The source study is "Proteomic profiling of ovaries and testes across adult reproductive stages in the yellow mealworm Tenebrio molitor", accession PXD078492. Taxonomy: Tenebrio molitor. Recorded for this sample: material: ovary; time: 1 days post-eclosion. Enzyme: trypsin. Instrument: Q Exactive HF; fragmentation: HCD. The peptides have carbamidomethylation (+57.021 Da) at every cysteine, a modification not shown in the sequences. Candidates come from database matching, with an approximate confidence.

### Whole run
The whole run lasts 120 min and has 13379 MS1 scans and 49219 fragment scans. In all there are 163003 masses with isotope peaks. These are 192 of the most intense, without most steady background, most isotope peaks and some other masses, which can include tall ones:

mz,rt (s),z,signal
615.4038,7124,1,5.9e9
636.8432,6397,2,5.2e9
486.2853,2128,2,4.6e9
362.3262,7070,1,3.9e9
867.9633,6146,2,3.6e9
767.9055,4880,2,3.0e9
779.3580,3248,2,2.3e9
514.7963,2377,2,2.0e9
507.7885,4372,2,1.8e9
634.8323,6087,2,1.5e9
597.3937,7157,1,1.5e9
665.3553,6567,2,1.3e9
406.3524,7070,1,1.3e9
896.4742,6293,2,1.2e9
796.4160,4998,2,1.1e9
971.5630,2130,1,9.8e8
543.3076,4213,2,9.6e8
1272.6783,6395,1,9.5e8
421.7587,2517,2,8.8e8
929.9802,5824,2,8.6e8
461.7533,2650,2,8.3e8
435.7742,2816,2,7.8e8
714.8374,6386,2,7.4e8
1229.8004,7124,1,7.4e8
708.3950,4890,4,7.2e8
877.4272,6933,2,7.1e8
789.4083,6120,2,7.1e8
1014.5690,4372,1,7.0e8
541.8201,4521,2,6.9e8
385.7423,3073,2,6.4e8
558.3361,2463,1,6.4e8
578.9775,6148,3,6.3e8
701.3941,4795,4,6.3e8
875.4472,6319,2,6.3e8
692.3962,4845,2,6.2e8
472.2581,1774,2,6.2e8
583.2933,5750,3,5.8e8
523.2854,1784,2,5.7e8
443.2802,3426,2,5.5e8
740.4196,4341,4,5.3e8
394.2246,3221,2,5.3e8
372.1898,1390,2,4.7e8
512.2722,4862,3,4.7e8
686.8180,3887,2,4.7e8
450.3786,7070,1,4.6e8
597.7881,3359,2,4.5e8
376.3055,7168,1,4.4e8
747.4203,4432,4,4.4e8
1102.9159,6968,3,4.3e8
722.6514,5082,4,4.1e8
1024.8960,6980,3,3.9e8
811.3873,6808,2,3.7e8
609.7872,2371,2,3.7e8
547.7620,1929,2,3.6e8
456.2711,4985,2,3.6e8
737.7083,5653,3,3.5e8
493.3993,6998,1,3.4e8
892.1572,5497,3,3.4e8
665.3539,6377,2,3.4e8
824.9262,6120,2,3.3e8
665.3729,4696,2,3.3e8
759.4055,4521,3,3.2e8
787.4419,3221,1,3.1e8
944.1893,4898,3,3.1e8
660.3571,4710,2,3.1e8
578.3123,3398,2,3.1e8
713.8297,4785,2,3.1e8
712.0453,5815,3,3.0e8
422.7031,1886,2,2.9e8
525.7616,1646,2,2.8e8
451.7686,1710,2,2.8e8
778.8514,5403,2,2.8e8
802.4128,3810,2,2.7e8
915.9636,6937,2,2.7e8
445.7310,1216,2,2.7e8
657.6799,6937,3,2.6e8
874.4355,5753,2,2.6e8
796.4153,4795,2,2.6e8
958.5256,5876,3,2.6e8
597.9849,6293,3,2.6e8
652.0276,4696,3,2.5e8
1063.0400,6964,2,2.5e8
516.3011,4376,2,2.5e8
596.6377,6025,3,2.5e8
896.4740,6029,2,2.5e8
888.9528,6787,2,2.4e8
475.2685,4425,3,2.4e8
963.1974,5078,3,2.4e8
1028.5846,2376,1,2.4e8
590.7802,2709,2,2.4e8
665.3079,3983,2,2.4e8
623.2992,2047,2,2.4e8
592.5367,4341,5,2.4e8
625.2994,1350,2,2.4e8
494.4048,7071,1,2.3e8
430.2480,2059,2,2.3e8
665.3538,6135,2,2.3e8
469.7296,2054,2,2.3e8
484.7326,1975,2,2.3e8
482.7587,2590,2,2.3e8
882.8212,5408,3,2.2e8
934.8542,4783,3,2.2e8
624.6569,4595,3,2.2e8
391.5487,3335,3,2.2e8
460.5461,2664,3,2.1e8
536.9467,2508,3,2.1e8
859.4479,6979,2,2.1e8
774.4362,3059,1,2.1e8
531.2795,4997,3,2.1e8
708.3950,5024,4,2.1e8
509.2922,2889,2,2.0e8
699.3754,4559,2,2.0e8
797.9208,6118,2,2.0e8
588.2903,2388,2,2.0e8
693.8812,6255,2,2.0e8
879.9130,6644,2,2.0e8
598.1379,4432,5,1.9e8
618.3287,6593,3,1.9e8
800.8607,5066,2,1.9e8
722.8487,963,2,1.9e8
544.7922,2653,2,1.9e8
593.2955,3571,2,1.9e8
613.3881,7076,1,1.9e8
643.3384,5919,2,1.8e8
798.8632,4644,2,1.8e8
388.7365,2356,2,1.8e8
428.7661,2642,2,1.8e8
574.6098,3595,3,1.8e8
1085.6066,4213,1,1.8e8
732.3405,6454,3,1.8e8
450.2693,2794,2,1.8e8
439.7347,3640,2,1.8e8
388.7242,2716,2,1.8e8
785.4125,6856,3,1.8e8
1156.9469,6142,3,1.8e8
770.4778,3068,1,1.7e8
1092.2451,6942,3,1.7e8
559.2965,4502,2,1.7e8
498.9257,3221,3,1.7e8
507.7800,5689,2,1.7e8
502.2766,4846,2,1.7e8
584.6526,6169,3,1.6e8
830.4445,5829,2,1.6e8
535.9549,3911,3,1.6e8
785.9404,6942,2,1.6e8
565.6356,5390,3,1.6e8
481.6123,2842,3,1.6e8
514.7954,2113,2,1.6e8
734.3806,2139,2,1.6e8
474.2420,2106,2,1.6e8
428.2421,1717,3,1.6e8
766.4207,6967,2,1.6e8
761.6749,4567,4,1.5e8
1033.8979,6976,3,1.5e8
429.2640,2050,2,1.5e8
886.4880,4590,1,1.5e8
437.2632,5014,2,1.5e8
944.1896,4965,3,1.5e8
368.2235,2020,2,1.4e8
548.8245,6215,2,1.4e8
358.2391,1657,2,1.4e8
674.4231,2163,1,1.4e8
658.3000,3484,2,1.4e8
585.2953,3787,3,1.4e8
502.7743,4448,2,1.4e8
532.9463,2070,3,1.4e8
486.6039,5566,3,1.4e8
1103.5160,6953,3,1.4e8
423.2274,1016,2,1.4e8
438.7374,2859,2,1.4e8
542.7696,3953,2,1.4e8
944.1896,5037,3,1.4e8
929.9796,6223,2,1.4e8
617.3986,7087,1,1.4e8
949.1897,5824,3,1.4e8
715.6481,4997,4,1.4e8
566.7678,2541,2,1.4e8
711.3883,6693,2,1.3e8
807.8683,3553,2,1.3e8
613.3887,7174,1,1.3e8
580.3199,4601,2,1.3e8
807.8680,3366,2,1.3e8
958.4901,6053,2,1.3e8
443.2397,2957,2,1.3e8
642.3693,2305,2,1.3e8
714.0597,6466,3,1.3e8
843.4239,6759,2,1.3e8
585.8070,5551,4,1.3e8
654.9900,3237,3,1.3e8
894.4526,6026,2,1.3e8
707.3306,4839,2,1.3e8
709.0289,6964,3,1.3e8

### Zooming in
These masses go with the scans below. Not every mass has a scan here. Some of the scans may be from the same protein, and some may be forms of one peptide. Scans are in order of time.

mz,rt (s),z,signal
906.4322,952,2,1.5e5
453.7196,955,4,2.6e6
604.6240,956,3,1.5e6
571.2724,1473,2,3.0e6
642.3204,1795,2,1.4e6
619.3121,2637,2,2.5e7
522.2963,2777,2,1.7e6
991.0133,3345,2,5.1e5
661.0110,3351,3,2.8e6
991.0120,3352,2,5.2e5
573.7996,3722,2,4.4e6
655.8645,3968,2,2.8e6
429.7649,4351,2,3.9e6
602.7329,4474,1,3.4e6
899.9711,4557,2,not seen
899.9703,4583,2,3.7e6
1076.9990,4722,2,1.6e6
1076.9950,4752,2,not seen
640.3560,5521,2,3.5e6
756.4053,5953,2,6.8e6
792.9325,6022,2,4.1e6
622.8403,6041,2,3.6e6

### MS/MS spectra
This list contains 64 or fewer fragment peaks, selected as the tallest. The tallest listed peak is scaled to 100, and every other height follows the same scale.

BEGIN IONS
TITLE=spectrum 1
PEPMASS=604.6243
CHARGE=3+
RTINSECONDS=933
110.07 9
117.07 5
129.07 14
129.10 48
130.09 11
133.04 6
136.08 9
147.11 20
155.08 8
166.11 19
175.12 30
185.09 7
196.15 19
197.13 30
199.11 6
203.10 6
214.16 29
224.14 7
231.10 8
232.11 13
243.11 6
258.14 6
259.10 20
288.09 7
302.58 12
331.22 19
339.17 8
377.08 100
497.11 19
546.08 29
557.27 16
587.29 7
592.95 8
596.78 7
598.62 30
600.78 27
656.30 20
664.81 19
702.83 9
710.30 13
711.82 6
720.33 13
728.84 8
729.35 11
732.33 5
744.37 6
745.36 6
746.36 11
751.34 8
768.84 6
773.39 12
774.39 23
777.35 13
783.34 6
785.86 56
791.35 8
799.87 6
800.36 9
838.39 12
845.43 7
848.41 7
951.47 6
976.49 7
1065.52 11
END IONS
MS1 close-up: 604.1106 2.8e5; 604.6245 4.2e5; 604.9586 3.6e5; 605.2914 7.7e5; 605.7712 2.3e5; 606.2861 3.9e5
Call: QINQQSGAHCELDRR (99%)
Annotated peaks: immonium H = 110.07; immonium C(cam) = 133.04; y2²⁺ = 166.11; y1 = 175.12; a2 = 214.16; b2-H2O = 224.14; y2 = 331.22; b3-NH3 = 339.17; y9²⁺ = 557.27; parent-H2O³⁺ = 598.62; y10²⁺ = 600.78; y11-NH3²⁺ = 656.30; y11²⁺ = 664.81; y12-NH3²⁺ = 720.33; y12²⁺ = 728.84; y12²⁺ 13C = 729.35; y13-NH3²⁺ = 777.35; y13²⁺ = 785.86; y6 = 848.41

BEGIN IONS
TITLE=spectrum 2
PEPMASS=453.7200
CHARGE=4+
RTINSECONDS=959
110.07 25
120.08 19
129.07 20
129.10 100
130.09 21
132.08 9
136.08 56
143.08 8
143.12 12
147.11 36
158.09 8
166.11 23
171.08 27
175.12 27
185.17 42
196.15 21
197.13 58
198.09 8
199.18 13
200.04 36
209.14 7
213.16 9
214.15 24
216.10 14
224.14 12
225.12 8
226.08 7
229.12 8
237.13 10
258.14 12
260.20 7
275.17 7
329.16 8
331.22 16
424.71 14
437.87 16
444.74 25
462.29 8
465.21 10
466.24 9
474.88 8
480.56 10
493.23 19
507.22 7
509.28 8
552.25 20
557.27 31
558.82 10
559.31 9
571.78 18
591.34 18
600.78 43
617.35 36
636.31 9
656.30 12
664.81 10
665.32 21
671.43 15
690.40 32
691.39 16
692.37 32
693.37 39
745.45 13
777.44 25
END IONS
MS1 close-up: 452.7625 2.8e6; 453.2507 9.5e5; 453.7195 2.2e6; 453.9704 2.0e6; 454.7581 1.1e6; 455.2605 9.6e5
Same neutral mass as scan 1, in a different charge state and at about the same time. Shared peaks include scan 1's y1, y2, y2²⁺, y9²⁺, y10²⁺ and y11²⁺.
Call: QINQQSGAHCELDRR (99%)
Annotated peaks: immonium H = 110.07; y1-NH3 = 158.09; y2²⁺ = 166.11; y1 = 175.12; internal SGA-H2O = 198.09; a2 = 214.15; internal SGA = 216.10; b2-H2O = 224.14; b2-NH3 = 225.12; y7³⁺ = 329.16; y2 = 331.22; y6²⁺ = 424.71; b4-H2O = 466.24; y7²⁺ = 493.23; y9²⁺ = 557.27; y10²⁺ = 600.78; y11-NH3²⁺ = 656.30; y11²⁺ = 664.81

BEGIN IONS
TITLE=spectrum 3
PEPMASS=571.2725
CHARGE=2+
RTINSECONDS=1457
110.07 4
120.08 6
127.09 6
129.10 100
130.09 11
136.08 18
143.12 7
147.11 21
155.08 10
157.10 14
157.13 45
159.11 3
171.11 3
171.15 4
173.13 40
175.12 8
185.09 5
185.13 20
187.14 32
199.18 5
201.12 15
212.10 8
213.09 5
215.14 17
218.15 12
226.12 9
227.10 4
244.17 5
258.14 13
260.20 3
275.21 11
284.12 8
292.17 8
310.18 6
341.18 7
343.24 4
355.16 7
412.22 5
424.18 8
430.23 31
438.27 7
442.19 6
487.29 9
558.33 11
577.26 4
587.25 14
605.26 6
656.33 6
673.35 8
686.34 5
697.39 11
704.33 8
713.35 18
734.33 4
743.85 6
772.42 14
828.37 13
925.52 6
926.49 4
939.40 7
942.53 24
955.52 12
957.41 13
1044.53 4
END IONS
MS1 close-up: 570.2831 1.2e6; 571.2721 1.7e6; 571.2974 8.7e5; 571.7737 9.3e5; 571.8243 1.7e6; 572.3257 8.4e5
Call: ALEDGPEPDAK (99%)
Annotated peaks: y1-H2O = 129.10; y1-NH3 = 130.09; y1 = 147.11; a2 = 157.13; b2 = 185.13; y2-NH3 = 201.12; y2 = 218.15; internal GPE = 284.12; y4-H2O = 412.22; y4 = 430.23; y6 = 656.33; y7 = 713.35; y8 = 828.37; y9-H2O = 939.40; y9 = 957.41
Likely interfering peptide: TVGIVDAPDKK (2+, m/z 571.82): b3 = 258.14; y2 = 275.21; y4 = 487.29; y5 = 558.33; y6 = 673.35; y7 = 772.42; y9 = 942.53

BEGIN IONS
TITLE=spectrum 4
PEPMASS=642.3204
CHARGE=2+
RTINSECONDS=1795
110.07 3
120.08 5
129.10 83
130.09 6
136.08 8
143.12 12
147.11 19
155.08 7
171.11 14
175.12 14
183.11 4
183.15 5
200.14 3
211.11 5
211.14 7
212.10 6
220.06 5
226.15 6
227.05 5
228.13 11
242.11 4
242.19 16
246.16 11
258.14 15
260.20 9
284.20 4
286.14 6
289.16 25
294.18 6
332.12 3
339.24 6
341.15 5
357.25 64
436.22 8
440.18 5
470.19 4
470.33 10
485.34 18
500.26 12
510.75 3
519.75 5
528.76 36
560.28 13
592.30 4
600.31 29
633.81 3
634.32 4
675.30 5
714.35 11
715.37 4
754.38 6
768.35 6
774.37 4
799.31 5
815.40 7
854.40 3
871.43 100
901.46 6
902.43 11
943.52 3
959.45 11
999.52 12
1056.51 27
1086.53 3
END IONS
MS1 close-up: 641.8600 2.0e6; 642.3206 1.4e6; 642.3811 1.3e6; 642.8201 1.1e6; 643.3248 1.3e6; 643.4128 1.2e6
Call: INPGSTNPVDNR (99%)
Annotated peaks: y1 = 175.12; a2 = 200.14; b2-NH3 = 211.11; b2 = 228.13; internal PGS = 242.11; y2 = 289.16; y10-H2O²⁺ = 519.75; y10²⁺ = 528.76; y5 = 600.31; parent-NH3²⁺ = 633.81; parent-NH3²⁺ 13C = 634.32; y6 = 714.35; y7 = 815.40; y8 = 902.43; y9 = 959.45; y10 = 1056.51

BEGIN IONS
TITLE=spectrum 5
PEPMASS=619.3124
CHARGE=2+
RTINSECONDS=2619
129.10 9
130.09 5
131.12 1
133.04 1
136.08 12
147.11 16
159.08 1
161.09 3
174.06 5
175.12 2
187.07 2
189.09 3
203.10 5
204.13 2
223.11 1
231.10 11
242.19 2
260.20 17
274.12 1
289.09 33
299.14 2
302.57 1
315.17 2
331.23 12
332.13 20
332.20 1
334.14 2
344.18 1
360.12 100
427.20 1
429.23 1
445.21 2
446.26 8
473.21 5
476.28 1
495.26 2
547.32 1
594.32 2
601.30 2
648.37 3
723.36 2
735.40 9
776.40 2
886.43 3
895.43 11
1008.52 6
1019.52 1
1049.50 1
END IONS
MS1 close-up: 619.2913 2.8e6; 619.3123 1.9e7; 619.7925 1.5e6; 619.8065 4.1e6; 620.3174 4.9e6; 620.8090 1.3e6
Call: unidentified

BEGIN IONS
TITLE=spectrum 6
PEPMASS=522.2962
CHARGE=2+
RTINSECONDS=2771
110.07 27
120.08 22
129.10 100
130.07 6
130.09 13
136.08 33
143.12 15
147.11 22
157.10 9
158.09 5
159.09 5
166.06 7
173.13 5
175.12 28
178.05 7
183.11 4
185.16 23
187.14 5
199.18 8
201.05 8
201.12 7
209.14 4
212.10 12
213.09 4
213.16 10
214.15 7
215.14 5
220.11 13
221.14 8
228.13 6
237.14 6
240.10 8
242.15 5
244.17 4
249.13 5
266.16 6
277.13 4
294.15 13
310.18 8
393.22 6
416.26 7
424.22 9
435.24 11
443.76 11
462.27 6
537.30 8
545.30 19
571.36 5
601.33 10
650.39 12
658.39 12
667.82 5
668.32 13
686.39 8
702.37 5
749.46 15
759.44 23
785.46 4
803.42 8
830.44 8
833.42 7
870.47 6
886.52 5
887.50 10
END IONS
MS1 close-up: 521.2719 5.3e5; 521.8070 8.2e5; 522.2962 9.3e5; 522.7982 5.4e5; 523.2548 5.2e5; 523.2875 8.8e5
Call: VQGLTIEQR (60%) or other (40%)
Annotated peaks: y1-NH3 = 158.09; y1 = 175.12; b2 = 228.13; y4 = 545.30; y6 = 759.44

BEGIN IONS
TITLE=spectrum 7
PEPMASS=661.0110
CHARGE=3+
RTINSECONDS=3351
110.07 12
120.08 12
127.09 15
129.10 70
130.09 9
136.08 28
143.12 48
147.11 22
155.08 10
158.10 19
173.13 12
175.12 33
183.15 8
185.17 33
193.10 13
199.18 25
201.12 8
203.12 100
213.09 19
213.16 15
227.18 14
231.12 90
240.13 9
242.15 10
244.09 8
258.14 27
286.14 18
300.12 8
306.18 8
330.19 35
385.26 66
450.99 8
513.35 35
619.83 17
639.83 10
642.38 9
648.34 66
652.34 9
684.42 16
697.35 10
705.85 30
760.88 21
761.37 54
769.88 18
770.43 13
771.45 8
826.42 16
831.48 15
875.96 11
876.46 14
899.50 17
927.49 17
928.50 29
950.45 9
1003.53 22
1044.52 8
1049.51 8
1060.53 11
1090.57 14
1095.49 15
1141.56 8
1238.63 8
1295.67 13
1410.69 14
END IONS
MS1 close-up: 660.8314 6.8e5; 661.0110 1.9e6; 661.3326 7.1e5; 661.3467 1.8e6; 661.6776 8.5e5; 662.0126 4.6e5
Call: MVVIQDGPNQEQEKPLR (99%)
Annotated peaks: internal GP-CO = 127.09; internal GP = 155.08; y1 = 175.12; internal VI-CO = 185.17; a2 = 203.12; internal VI = 213.16; b2 = 231.12; internal EK-H2O = 240.13; internal IQ = 242.15; internal QD = 244.09; internal EK = 258.14; b3 = 330.19; y3 = 385.26; y4 = 513.35; y10²⁺ = 619.83; y11-NH3²⁺ = 639.83; y5 = 642.38; y11²⁺ = 648.34; y12-NH3²⁺ = 697.35; y12²⁺ = 705.85; y13-H2O²⁺ = 760.88; y13-NH3²⁺ = 761.37; y13²⁺ = 769.88; y14²⁺ = 826.42; y15²⁺ = 875.96; y15²⁺ 13C = 876.46; y7 = 899.50; y11 = 1295.67; y12 = 1410.69

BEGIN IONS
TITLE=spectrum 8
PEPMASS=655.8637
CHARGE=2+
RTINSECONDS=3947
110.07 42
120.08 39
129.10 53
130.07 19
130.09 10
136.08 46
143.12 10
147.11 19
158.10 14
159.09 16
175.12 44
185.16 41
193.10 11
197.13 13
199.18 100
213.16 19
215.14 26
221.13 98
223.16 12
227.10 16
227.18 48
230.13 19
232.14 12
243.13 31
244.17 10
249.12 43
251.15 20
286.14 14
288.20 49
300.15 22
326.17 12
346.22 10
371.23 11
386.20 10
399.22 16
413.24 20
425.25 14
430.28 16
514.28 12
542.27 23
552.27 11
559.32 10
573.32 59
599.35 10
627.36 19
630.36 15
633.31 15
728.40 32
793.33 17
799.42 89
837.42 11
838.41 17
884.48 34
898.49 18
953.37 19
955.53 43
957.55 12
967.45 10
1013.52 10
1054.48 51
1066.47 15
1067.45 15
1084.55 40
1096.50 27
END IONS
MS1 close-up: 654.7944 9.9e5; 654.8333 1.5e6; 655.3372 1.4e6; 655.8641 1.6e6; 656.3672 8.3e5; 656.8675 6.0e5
Call: IIADVPEPVETK (95%)
Annotated peaks: y1-H2O = 129.10; y1-NH3 = 130.09; y1 = 147.11; a2 = 199.18; b2 = 227.18; internal ADV = 286.14; internal IAD = 300.15; internal VPE = 326.17; internal IADV = 399.22; b4 = 413.24; internal PEPVE = 552.27; y5 = 573.32; y7 = 799.42; y8 = 898.49; y9 = 1013.52; y10 = 1084.55

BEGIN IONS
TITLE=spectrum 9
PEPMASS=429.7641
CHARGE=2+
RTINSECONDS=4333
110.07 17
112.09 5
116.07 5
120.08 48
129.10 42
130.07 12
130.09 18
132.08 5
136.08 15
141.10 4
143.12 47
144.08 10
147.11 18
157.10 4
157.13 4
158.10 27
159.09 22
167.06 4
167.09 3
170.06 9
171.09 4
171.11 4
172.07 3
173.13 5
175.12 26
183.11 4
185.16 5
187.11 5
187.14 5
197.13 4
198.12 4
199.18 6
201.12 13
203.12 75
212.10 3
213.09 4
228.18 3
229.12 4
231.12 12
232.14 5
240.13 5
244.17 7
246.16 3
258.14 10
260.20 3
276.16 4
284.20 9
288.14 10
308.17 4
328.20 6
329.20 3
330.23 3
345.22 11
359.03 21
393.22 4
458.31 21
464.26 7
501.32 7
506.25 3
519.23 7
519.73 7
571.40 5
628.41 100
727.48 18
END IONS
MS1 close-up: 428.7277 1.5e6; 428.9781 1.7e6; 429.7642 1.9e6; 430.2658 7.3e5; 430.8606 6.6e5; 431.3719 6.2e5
Call: MVGLIIGR (99%)
Annotated peaks: immonium R-NH3 = 112.09; y1 = 175.12; a2 = 203.12; b2 = 231.12; y2 = 232.14; internal GLI = 284.20; b3 = 288.14; y3-NH3 = 328.20; y3 = 345.22; y4 = 458.31; y5 = 571.40; y6 = 628.41; y7 = 727.48

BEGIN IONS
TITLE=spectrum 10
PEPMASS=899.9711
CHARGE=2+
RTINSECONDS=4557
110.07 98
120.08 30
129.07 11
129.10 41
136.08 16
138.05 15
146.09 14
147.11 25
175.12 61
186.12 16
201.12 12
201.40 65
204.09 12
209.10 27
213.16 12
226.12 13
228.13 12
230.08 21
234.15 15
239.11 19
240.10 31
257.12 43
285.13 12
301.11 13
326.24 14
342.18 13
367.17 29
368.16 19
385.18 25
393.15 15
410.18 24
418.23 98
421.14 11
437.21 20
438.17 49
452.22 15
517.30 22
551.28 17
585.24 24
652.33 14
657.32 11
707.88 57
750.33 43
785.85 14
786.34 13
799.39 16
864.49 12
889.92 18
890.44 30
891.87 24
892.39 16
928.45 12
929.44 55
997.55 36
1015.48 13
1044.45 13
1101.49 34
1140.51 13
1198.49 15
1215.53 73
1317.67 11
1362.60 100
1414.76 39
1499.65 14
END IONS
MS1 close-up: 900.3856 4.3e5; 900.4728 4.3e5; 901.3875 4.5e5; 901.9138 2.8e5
Call: QQQPPQEVTFVVPSSK (90%)
Annotated peaks: immonium F = 120.08; y1-H2O = 129.10; y1 = 147.11; y2 = 234.15; b2-H2O = 239.11; b2-NH3 = 240.10; b2 = 257.12; b3-H2O = 367.17; b3-NH3 = 368.16; b3 = 385.18; y4 = 418.23; internal PPQE = 452.22; y5 = 517.30; internal PPQEV = 551.28; internal PPQEVT = 652.33; y13²⁺ = 707.88; y8 = 864.49; y13 = 1414.76
Likely interfering peptide: NDAHFNGDSYLEFDR (2+, m/z 900.38): y1 = 175.12; b2 = 230.08; b3 = 301.11; y3 = 437.21; b4 = 438.17; b5 = 585.24; y7 = 929.44; y9 = 1101.49; y10 = 1215.53; y11 = 1362.60; y12 = 1499.65

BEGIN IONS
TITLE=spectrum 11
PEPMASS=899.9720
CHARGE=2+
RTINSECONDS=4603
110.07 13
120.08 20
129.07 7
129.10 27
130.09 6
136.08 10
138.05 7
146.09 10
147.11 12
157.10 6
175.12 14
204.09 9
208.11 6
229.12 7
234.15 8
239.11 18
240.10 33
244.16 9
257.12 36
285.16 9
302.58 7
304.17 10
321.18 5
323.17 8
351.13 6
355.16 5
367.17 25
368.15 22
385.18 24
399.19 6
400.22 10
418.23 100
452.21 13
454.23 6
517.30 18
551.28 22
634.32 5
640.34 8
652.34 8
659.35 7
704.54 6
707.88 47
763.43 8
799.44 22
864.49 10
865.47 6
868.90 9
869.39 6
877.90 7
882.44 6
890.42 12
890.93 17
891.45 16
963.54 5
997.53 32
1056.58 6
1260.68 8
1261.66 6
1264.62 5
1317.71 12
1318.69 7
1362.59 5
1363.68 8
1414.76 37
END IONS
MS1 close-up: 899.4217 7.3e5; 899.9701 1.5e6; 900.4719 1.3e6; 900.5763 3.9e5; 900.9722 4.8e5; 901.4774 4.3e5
The same precursor as scan 10. Shared peaks include scan 10's b3, y1, y2, y4, y5, y8, y13 and y13²⁺.
Call: QQQPPQEVTFVVPSSK (99%)
Annotated peaks: immonium F = 120.08; y1-H2O = 129.10; y1-NH3 = 130.09; y1 = 147.11; internal EV = 229.12; y2 = 234.15; b2-H2O = 239.11; b2-NH3 = 240.10; b2 = 257.12; y3 = 321.18; internal QPP = 323.17; internal PQE = 355.16; b3-H2O = 367.17; b3-NH3 = 368.15; b3 = 385.18; y4-H2O = 400.22; y4 = 418.23; internal PPQE = 452.21; internal PQEV = 454.23; y5 = 517.30; internal PPQEV = 551.28; y12²⁺ = 659.35; y13²⁺ = 707.88; y7 = 763.43; y8 = 864.49; parent-NH3²⁺ = 891.45; y9 = 963.54; b11-H2O = 1264.62; y12 = 1317.71; b12-H2O = 1363.68; y13 = 1414.76

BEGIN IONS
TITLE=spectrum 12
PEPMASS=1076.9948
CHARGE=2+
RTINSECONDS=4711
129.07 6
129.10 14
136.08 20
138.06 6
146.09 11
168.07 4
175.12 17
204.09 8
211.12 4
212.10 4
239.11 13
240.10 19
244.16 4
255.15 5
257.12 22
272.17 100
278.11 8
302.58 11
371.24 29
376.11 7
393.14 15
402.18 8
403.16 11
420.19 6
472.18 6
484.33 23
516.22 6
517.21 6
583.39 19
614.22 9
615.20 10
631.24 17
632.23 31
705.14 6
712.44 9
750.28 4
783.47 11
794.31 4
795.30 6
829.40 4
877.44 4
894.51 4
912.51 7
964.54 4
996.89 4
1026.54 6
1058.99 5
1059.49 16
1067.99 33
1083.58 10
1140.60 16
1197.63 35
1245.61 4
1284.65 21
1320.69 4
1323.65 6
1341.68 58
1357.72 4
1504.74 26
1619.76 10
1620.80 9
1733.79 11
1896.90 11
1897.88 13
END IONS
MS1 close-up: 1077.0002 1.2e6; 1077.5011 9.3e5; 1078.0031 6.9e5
Call: QQYNDYGSGGGNEAEVLVPR (99%)
Annotated peaks: immonium Y = 136.08; y1 = 175.12; b2-H2O = 239.11; b2-NH3 = 240.10; y2-NH3 = 255.15; b2 = 257.12; y2 = 272.17; internal YN = 278.11; y3 = 371.24; internal YND = 393.14; b3-H2O = 402.18; b3-NH3 = 403.16; b3 = 420.19; y4 = 484.33; b4-H2O = 516.22; b4-NH3 = 517.21; y5 = 583.39; b5-H2O = 631.24; b5-NH3 = 632.23; y6 = 712.44; y7 = 783.47; b6-H2O = 794.31; y8-H2O = 894.51; y8 = 912.51; parent-H2O²⁺ = 1067.99; y10 = 1083.58; y11 = 1140.60; y12 = 1197.63; y13 = 1284.65; y14 = 1341.68; y15 = 1504.74; y16 = 1619.76; y17 = 1733.79

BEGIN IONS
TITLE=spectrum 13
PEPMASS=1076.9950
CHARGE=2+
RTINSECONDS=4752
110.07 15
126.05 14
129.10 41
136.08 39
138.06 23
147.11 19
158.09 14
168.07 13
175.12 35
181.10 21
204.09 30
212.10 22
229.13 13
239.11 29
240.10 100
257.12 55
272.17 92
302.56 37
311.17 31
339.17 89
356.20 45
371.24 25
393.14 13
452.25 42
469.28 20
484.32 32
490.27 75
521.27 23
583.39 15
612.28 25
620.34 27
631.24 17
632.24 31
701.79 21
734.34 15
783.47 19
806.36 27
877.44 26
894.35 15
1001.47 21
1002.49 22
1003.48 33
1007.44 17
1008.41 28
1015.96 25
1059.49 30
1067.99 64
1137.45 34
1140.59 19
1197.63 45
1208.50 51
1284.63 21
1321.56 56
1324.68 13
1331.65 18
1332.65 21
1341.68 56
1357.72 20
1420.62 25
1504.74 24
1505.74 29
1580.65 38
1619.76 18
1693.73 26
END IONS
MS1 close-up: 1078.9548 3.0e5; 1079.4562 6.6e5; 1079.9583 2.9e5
Same precursor as scan 12. Recurring here: that scan's y4, y5, y7, y11, y12, y14, y15 and y16.
Call: QQYNDYGSGGGNEAEVLVPR (99%)
Annotated peaks: immonium Y = 136.08; y1-NH3 = 158.09; y1 = 175.12; a2 = 229.13; b2-H2O = 239.11; b2-NH3 = 240.10; b2 = 257.12; y2 = 272.17; y3 = 371.24; internal YND = 393.14; y4 = 484.32; y5 = 583.39; b5-H2O = 631.24; b5-NH3 = 632.24; y7 = 783.47; parent-H2O²⁺ = 1067.99; y11 = 1140.59; y12 = 1197.63; y14 = 1341.68; y15 = 1504.74; y15 13C = 1505.74; y16 = 1619.76

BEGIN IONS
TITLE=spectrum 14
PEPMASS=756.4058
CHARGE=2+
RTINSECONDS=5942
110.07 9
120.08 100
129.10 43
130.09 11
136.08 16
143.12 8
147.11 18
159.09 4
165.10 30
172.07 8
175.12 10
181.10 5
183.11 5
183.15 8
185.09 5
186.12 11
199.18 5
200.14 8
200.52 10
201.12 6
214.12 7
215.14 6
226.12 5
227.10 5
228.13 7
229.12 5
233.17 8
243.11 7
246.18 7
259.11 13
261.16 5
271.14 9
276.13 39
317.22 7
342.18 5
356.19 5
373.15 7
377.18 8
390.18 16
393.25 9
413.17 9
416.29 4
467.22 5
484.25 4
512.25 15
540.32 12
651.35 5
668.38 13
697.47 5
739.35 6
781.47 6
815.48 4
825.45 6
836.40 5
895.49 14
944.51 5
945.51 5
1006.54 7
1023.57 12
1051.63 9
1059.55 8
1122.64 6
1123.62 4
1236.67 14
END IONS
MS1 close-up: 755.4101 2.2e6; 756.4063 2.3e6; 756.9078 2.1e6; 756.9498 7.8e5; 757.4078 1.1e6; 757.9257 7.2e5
Call: FQNVQNIQFFVK (99%)
Annotated peaks: immonium F = 120.08; y1-H2O = 129.10; y1-NH3 = 130.09; y1 = 147.11; internal NV-CO = 186.12; internal VQ-CO = 200.14; internal NV = 214.12; internal VQ = 228.13; internal QN = 243.11; y2 = 246.18; b2-NH3 = 259.11; b2 = 276.13; internal QNV = 342.18; internal QNI = 356.19; b3-NH3 = 373.15; b3 = 390.18; y3 = 393.25; internal QNIQ = 484.25; y4 = 540.32; y5-NH3 = 651.35; y5 = 668.38; y6 = 781.47; y8-NH3 = 1006.54; y8 = 1023.57; y9 = 1122.64; y10 = 1236.67

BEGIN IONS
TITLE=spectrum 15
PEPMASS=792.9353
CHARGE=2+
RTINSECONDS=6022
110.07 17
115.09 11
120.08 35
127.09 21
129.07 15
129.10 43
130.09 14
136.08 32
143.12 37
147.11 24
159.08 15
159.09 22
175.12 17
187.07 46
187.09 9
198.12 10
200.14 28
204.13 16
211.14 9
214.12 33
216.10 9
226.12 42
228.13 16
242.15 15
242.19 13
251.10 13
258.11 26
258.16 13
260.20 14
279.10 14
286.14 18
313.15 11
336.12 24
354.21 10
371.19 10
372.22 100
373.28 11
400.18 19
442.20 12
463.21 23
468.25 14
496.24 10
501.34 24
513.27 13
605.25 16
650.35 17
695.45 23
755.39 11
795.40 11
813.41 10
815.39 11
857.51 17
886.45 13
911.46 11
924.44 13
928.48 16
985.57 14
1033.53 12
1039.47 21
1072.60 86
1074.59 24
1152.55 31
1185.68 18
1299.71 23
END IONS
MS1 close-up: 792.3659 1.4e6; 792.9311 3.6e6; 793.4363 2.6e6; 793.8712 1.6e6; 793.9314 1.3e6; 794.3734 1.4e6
Call: GEVNISQDQLGALLK (99%)
Annotated peaks: y1-H2O = 129.10; y1-NH3 = 130.09; y1 = 147.11; a2 = 159.08; b2 = 187.07; internal LGA = 242.15; y2-H2O = 242.19; y2 = 260.20; b3 = 286.14; y3 = 373.28; b4 = 400.18; b5-NH3 = 496.24; y5 = 501.34; b5 = 513.27; y8 = 857.51; y9 = 985.57; y10 = 1072.60; y11 = 1185.68; y12 = 1299.71
Likely interfering peptide: DYGVLDEESGVTFR (2+, m/z 793.87): y1 = 175.12; b2 = 279.10; b3 = 336.12; y7 = 795.40; y8 = 924.44; y9 = 1039.47; y10 = 1152.55

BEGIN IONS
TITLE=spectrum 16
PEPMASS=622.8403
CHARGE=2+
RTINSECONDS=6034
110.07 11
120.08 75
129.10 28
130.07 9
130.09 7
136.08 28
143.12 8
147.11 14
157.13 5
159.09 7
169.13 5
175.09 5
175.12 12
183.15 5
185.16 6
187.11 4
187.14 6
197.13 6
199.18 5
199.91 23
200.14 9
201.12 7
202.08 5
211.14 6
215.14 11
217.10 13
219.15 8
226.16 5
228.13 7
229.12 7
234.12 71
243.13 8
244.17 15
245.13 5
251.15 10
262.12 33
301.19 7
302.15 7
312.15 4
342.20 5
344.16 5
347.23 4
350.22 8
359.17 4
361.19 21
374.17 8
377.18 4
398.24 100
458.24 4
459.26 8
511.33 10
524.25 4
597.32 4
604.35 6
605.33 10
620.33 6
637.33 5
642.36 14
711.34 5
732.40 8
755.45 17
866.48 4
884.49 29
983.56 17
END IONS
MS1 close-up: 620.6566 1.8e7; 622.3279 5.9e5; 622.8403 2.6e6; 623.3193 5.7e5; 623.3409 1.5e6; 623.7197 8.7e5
Call: NFVEIMIPGPK (99%)
Annotated peaks: immonium F = 120.08; y1-H2O = 129.10; y1-NH3 = 130.09; y1 = 147.11; internal IP-CO = 183.15; internal VE-CO = 201.12; internal IP = 211.14; internal EI-CO = 215.14; y2-H2O = 226.16; internal VE = 229.12; a2 = 234.12; internal EI = 243.13; y2 = 244.17; internal IM = 245.13; b2 = 262.12; y3 = 301.19; internal VEI = 342.20; b3-NH3 = 344.16; b3 = 361.19; internal EIM = 374.17; y4 = 398.24; y5 = 511.33; y6 = 642.36; y7 = 755.45; y8-H2O = 866.48; y8 = 884.49; y9 = 983.56

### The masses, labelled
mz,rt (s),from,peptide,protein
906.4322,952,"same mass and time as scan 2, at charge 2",QINQQSGAHCELDRR,MADF domain-containing protein (A0A8J6HCC8)
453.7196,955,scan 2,QINQQSGAHCELDRR,MADF domain-containing protein (A0A8J6HCC8)
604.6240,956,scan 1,QINQQSGAHCELDRR,MADF domain-containing protein (A0A8J6HCC8)
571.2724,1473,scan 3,ALEDGPEPDAK,MADF domain-containing protein (A0A8J6HCC8)
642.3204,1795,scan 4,INPGSTNPVDNR,MADF domain-containing protein (A0A8J6HCC8)
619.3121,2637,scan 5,unassigned,-
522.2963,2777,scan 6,VQGLTIEQR (uncertain),"Longitudinals lacking protein (A0A8J6HMY9), if the peptide is right"
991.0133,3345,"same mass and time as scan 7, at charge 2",MVVIQDGPNQEQEKPLR,MADF domain-containing protein (A0A8J6HCC8)
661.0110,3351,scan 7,MVVIQDGPNQEQEKPLR,MADF domain-containing protein (A0A8J6HCC8)
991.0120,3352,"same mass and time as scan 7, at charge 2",MVVIQDGPNQEQEKPLR,MADF domain-containing protein (A0A8J6HCC8)
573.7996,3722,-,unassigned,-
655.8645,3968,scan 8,IIADVPEPVETK,Longitudinals lacking protein (A0A8J6HMY9)
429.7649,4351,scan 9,MVGLIIGR,MADF domain-containing protein (A0A8J6HCC8)
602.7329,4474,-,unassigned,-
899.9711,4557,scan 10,QQQPPQEVTFVVPSSK,MADF domain-containing protein (A0A8J6HCC8)
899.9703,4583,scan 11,QQQPPQEVTFVVPSSK,MADF domain-containing protein (A0A8J6HCC8)
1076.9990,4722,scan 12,QQYNDYGSGGGNEAEVLVPR,MADF domain-containing protein (A0A8J6HCC8)
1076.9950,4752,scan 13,QQYNDYGSGGGNEAEVLVPR,MADF domain-containing protein (A0A8J6HCC8)
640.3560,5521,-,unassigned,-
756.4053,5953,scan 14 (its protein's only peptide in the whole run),FQNVQNIQFFVK,PITH domain-containing protein (A0A8J6HNJ3) (rests on one peptide)
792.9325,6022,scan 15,GEVNISQDQLGALLK,Longitudinals lacking protein (A0A8J6HMY9)
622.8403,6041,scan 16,NFVEIMIPGPK,MADF domain-containing protein (A0A8J6HCC8)

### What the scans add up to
- Scans 1, 2, 3, 4, 7, 9, 10, 11, 12, 13 and 16: 8 peptides of MADF domain-containing protein (GEV33_011004, A0A8J6HCC8). These scans cover residues 65-76, 80-90, 137-144, 252-262, 285-301, 341-360, 473-488 and 520-534 of its 2115 residues.
- Scans 8 and 15: 2 peptides of Longitudinals lacking protein (GEV33_005424, A0A8J6HMY9). These scans cover residues 91-105 and 213-224 of its 774 residues. Scan 6 may belong here too.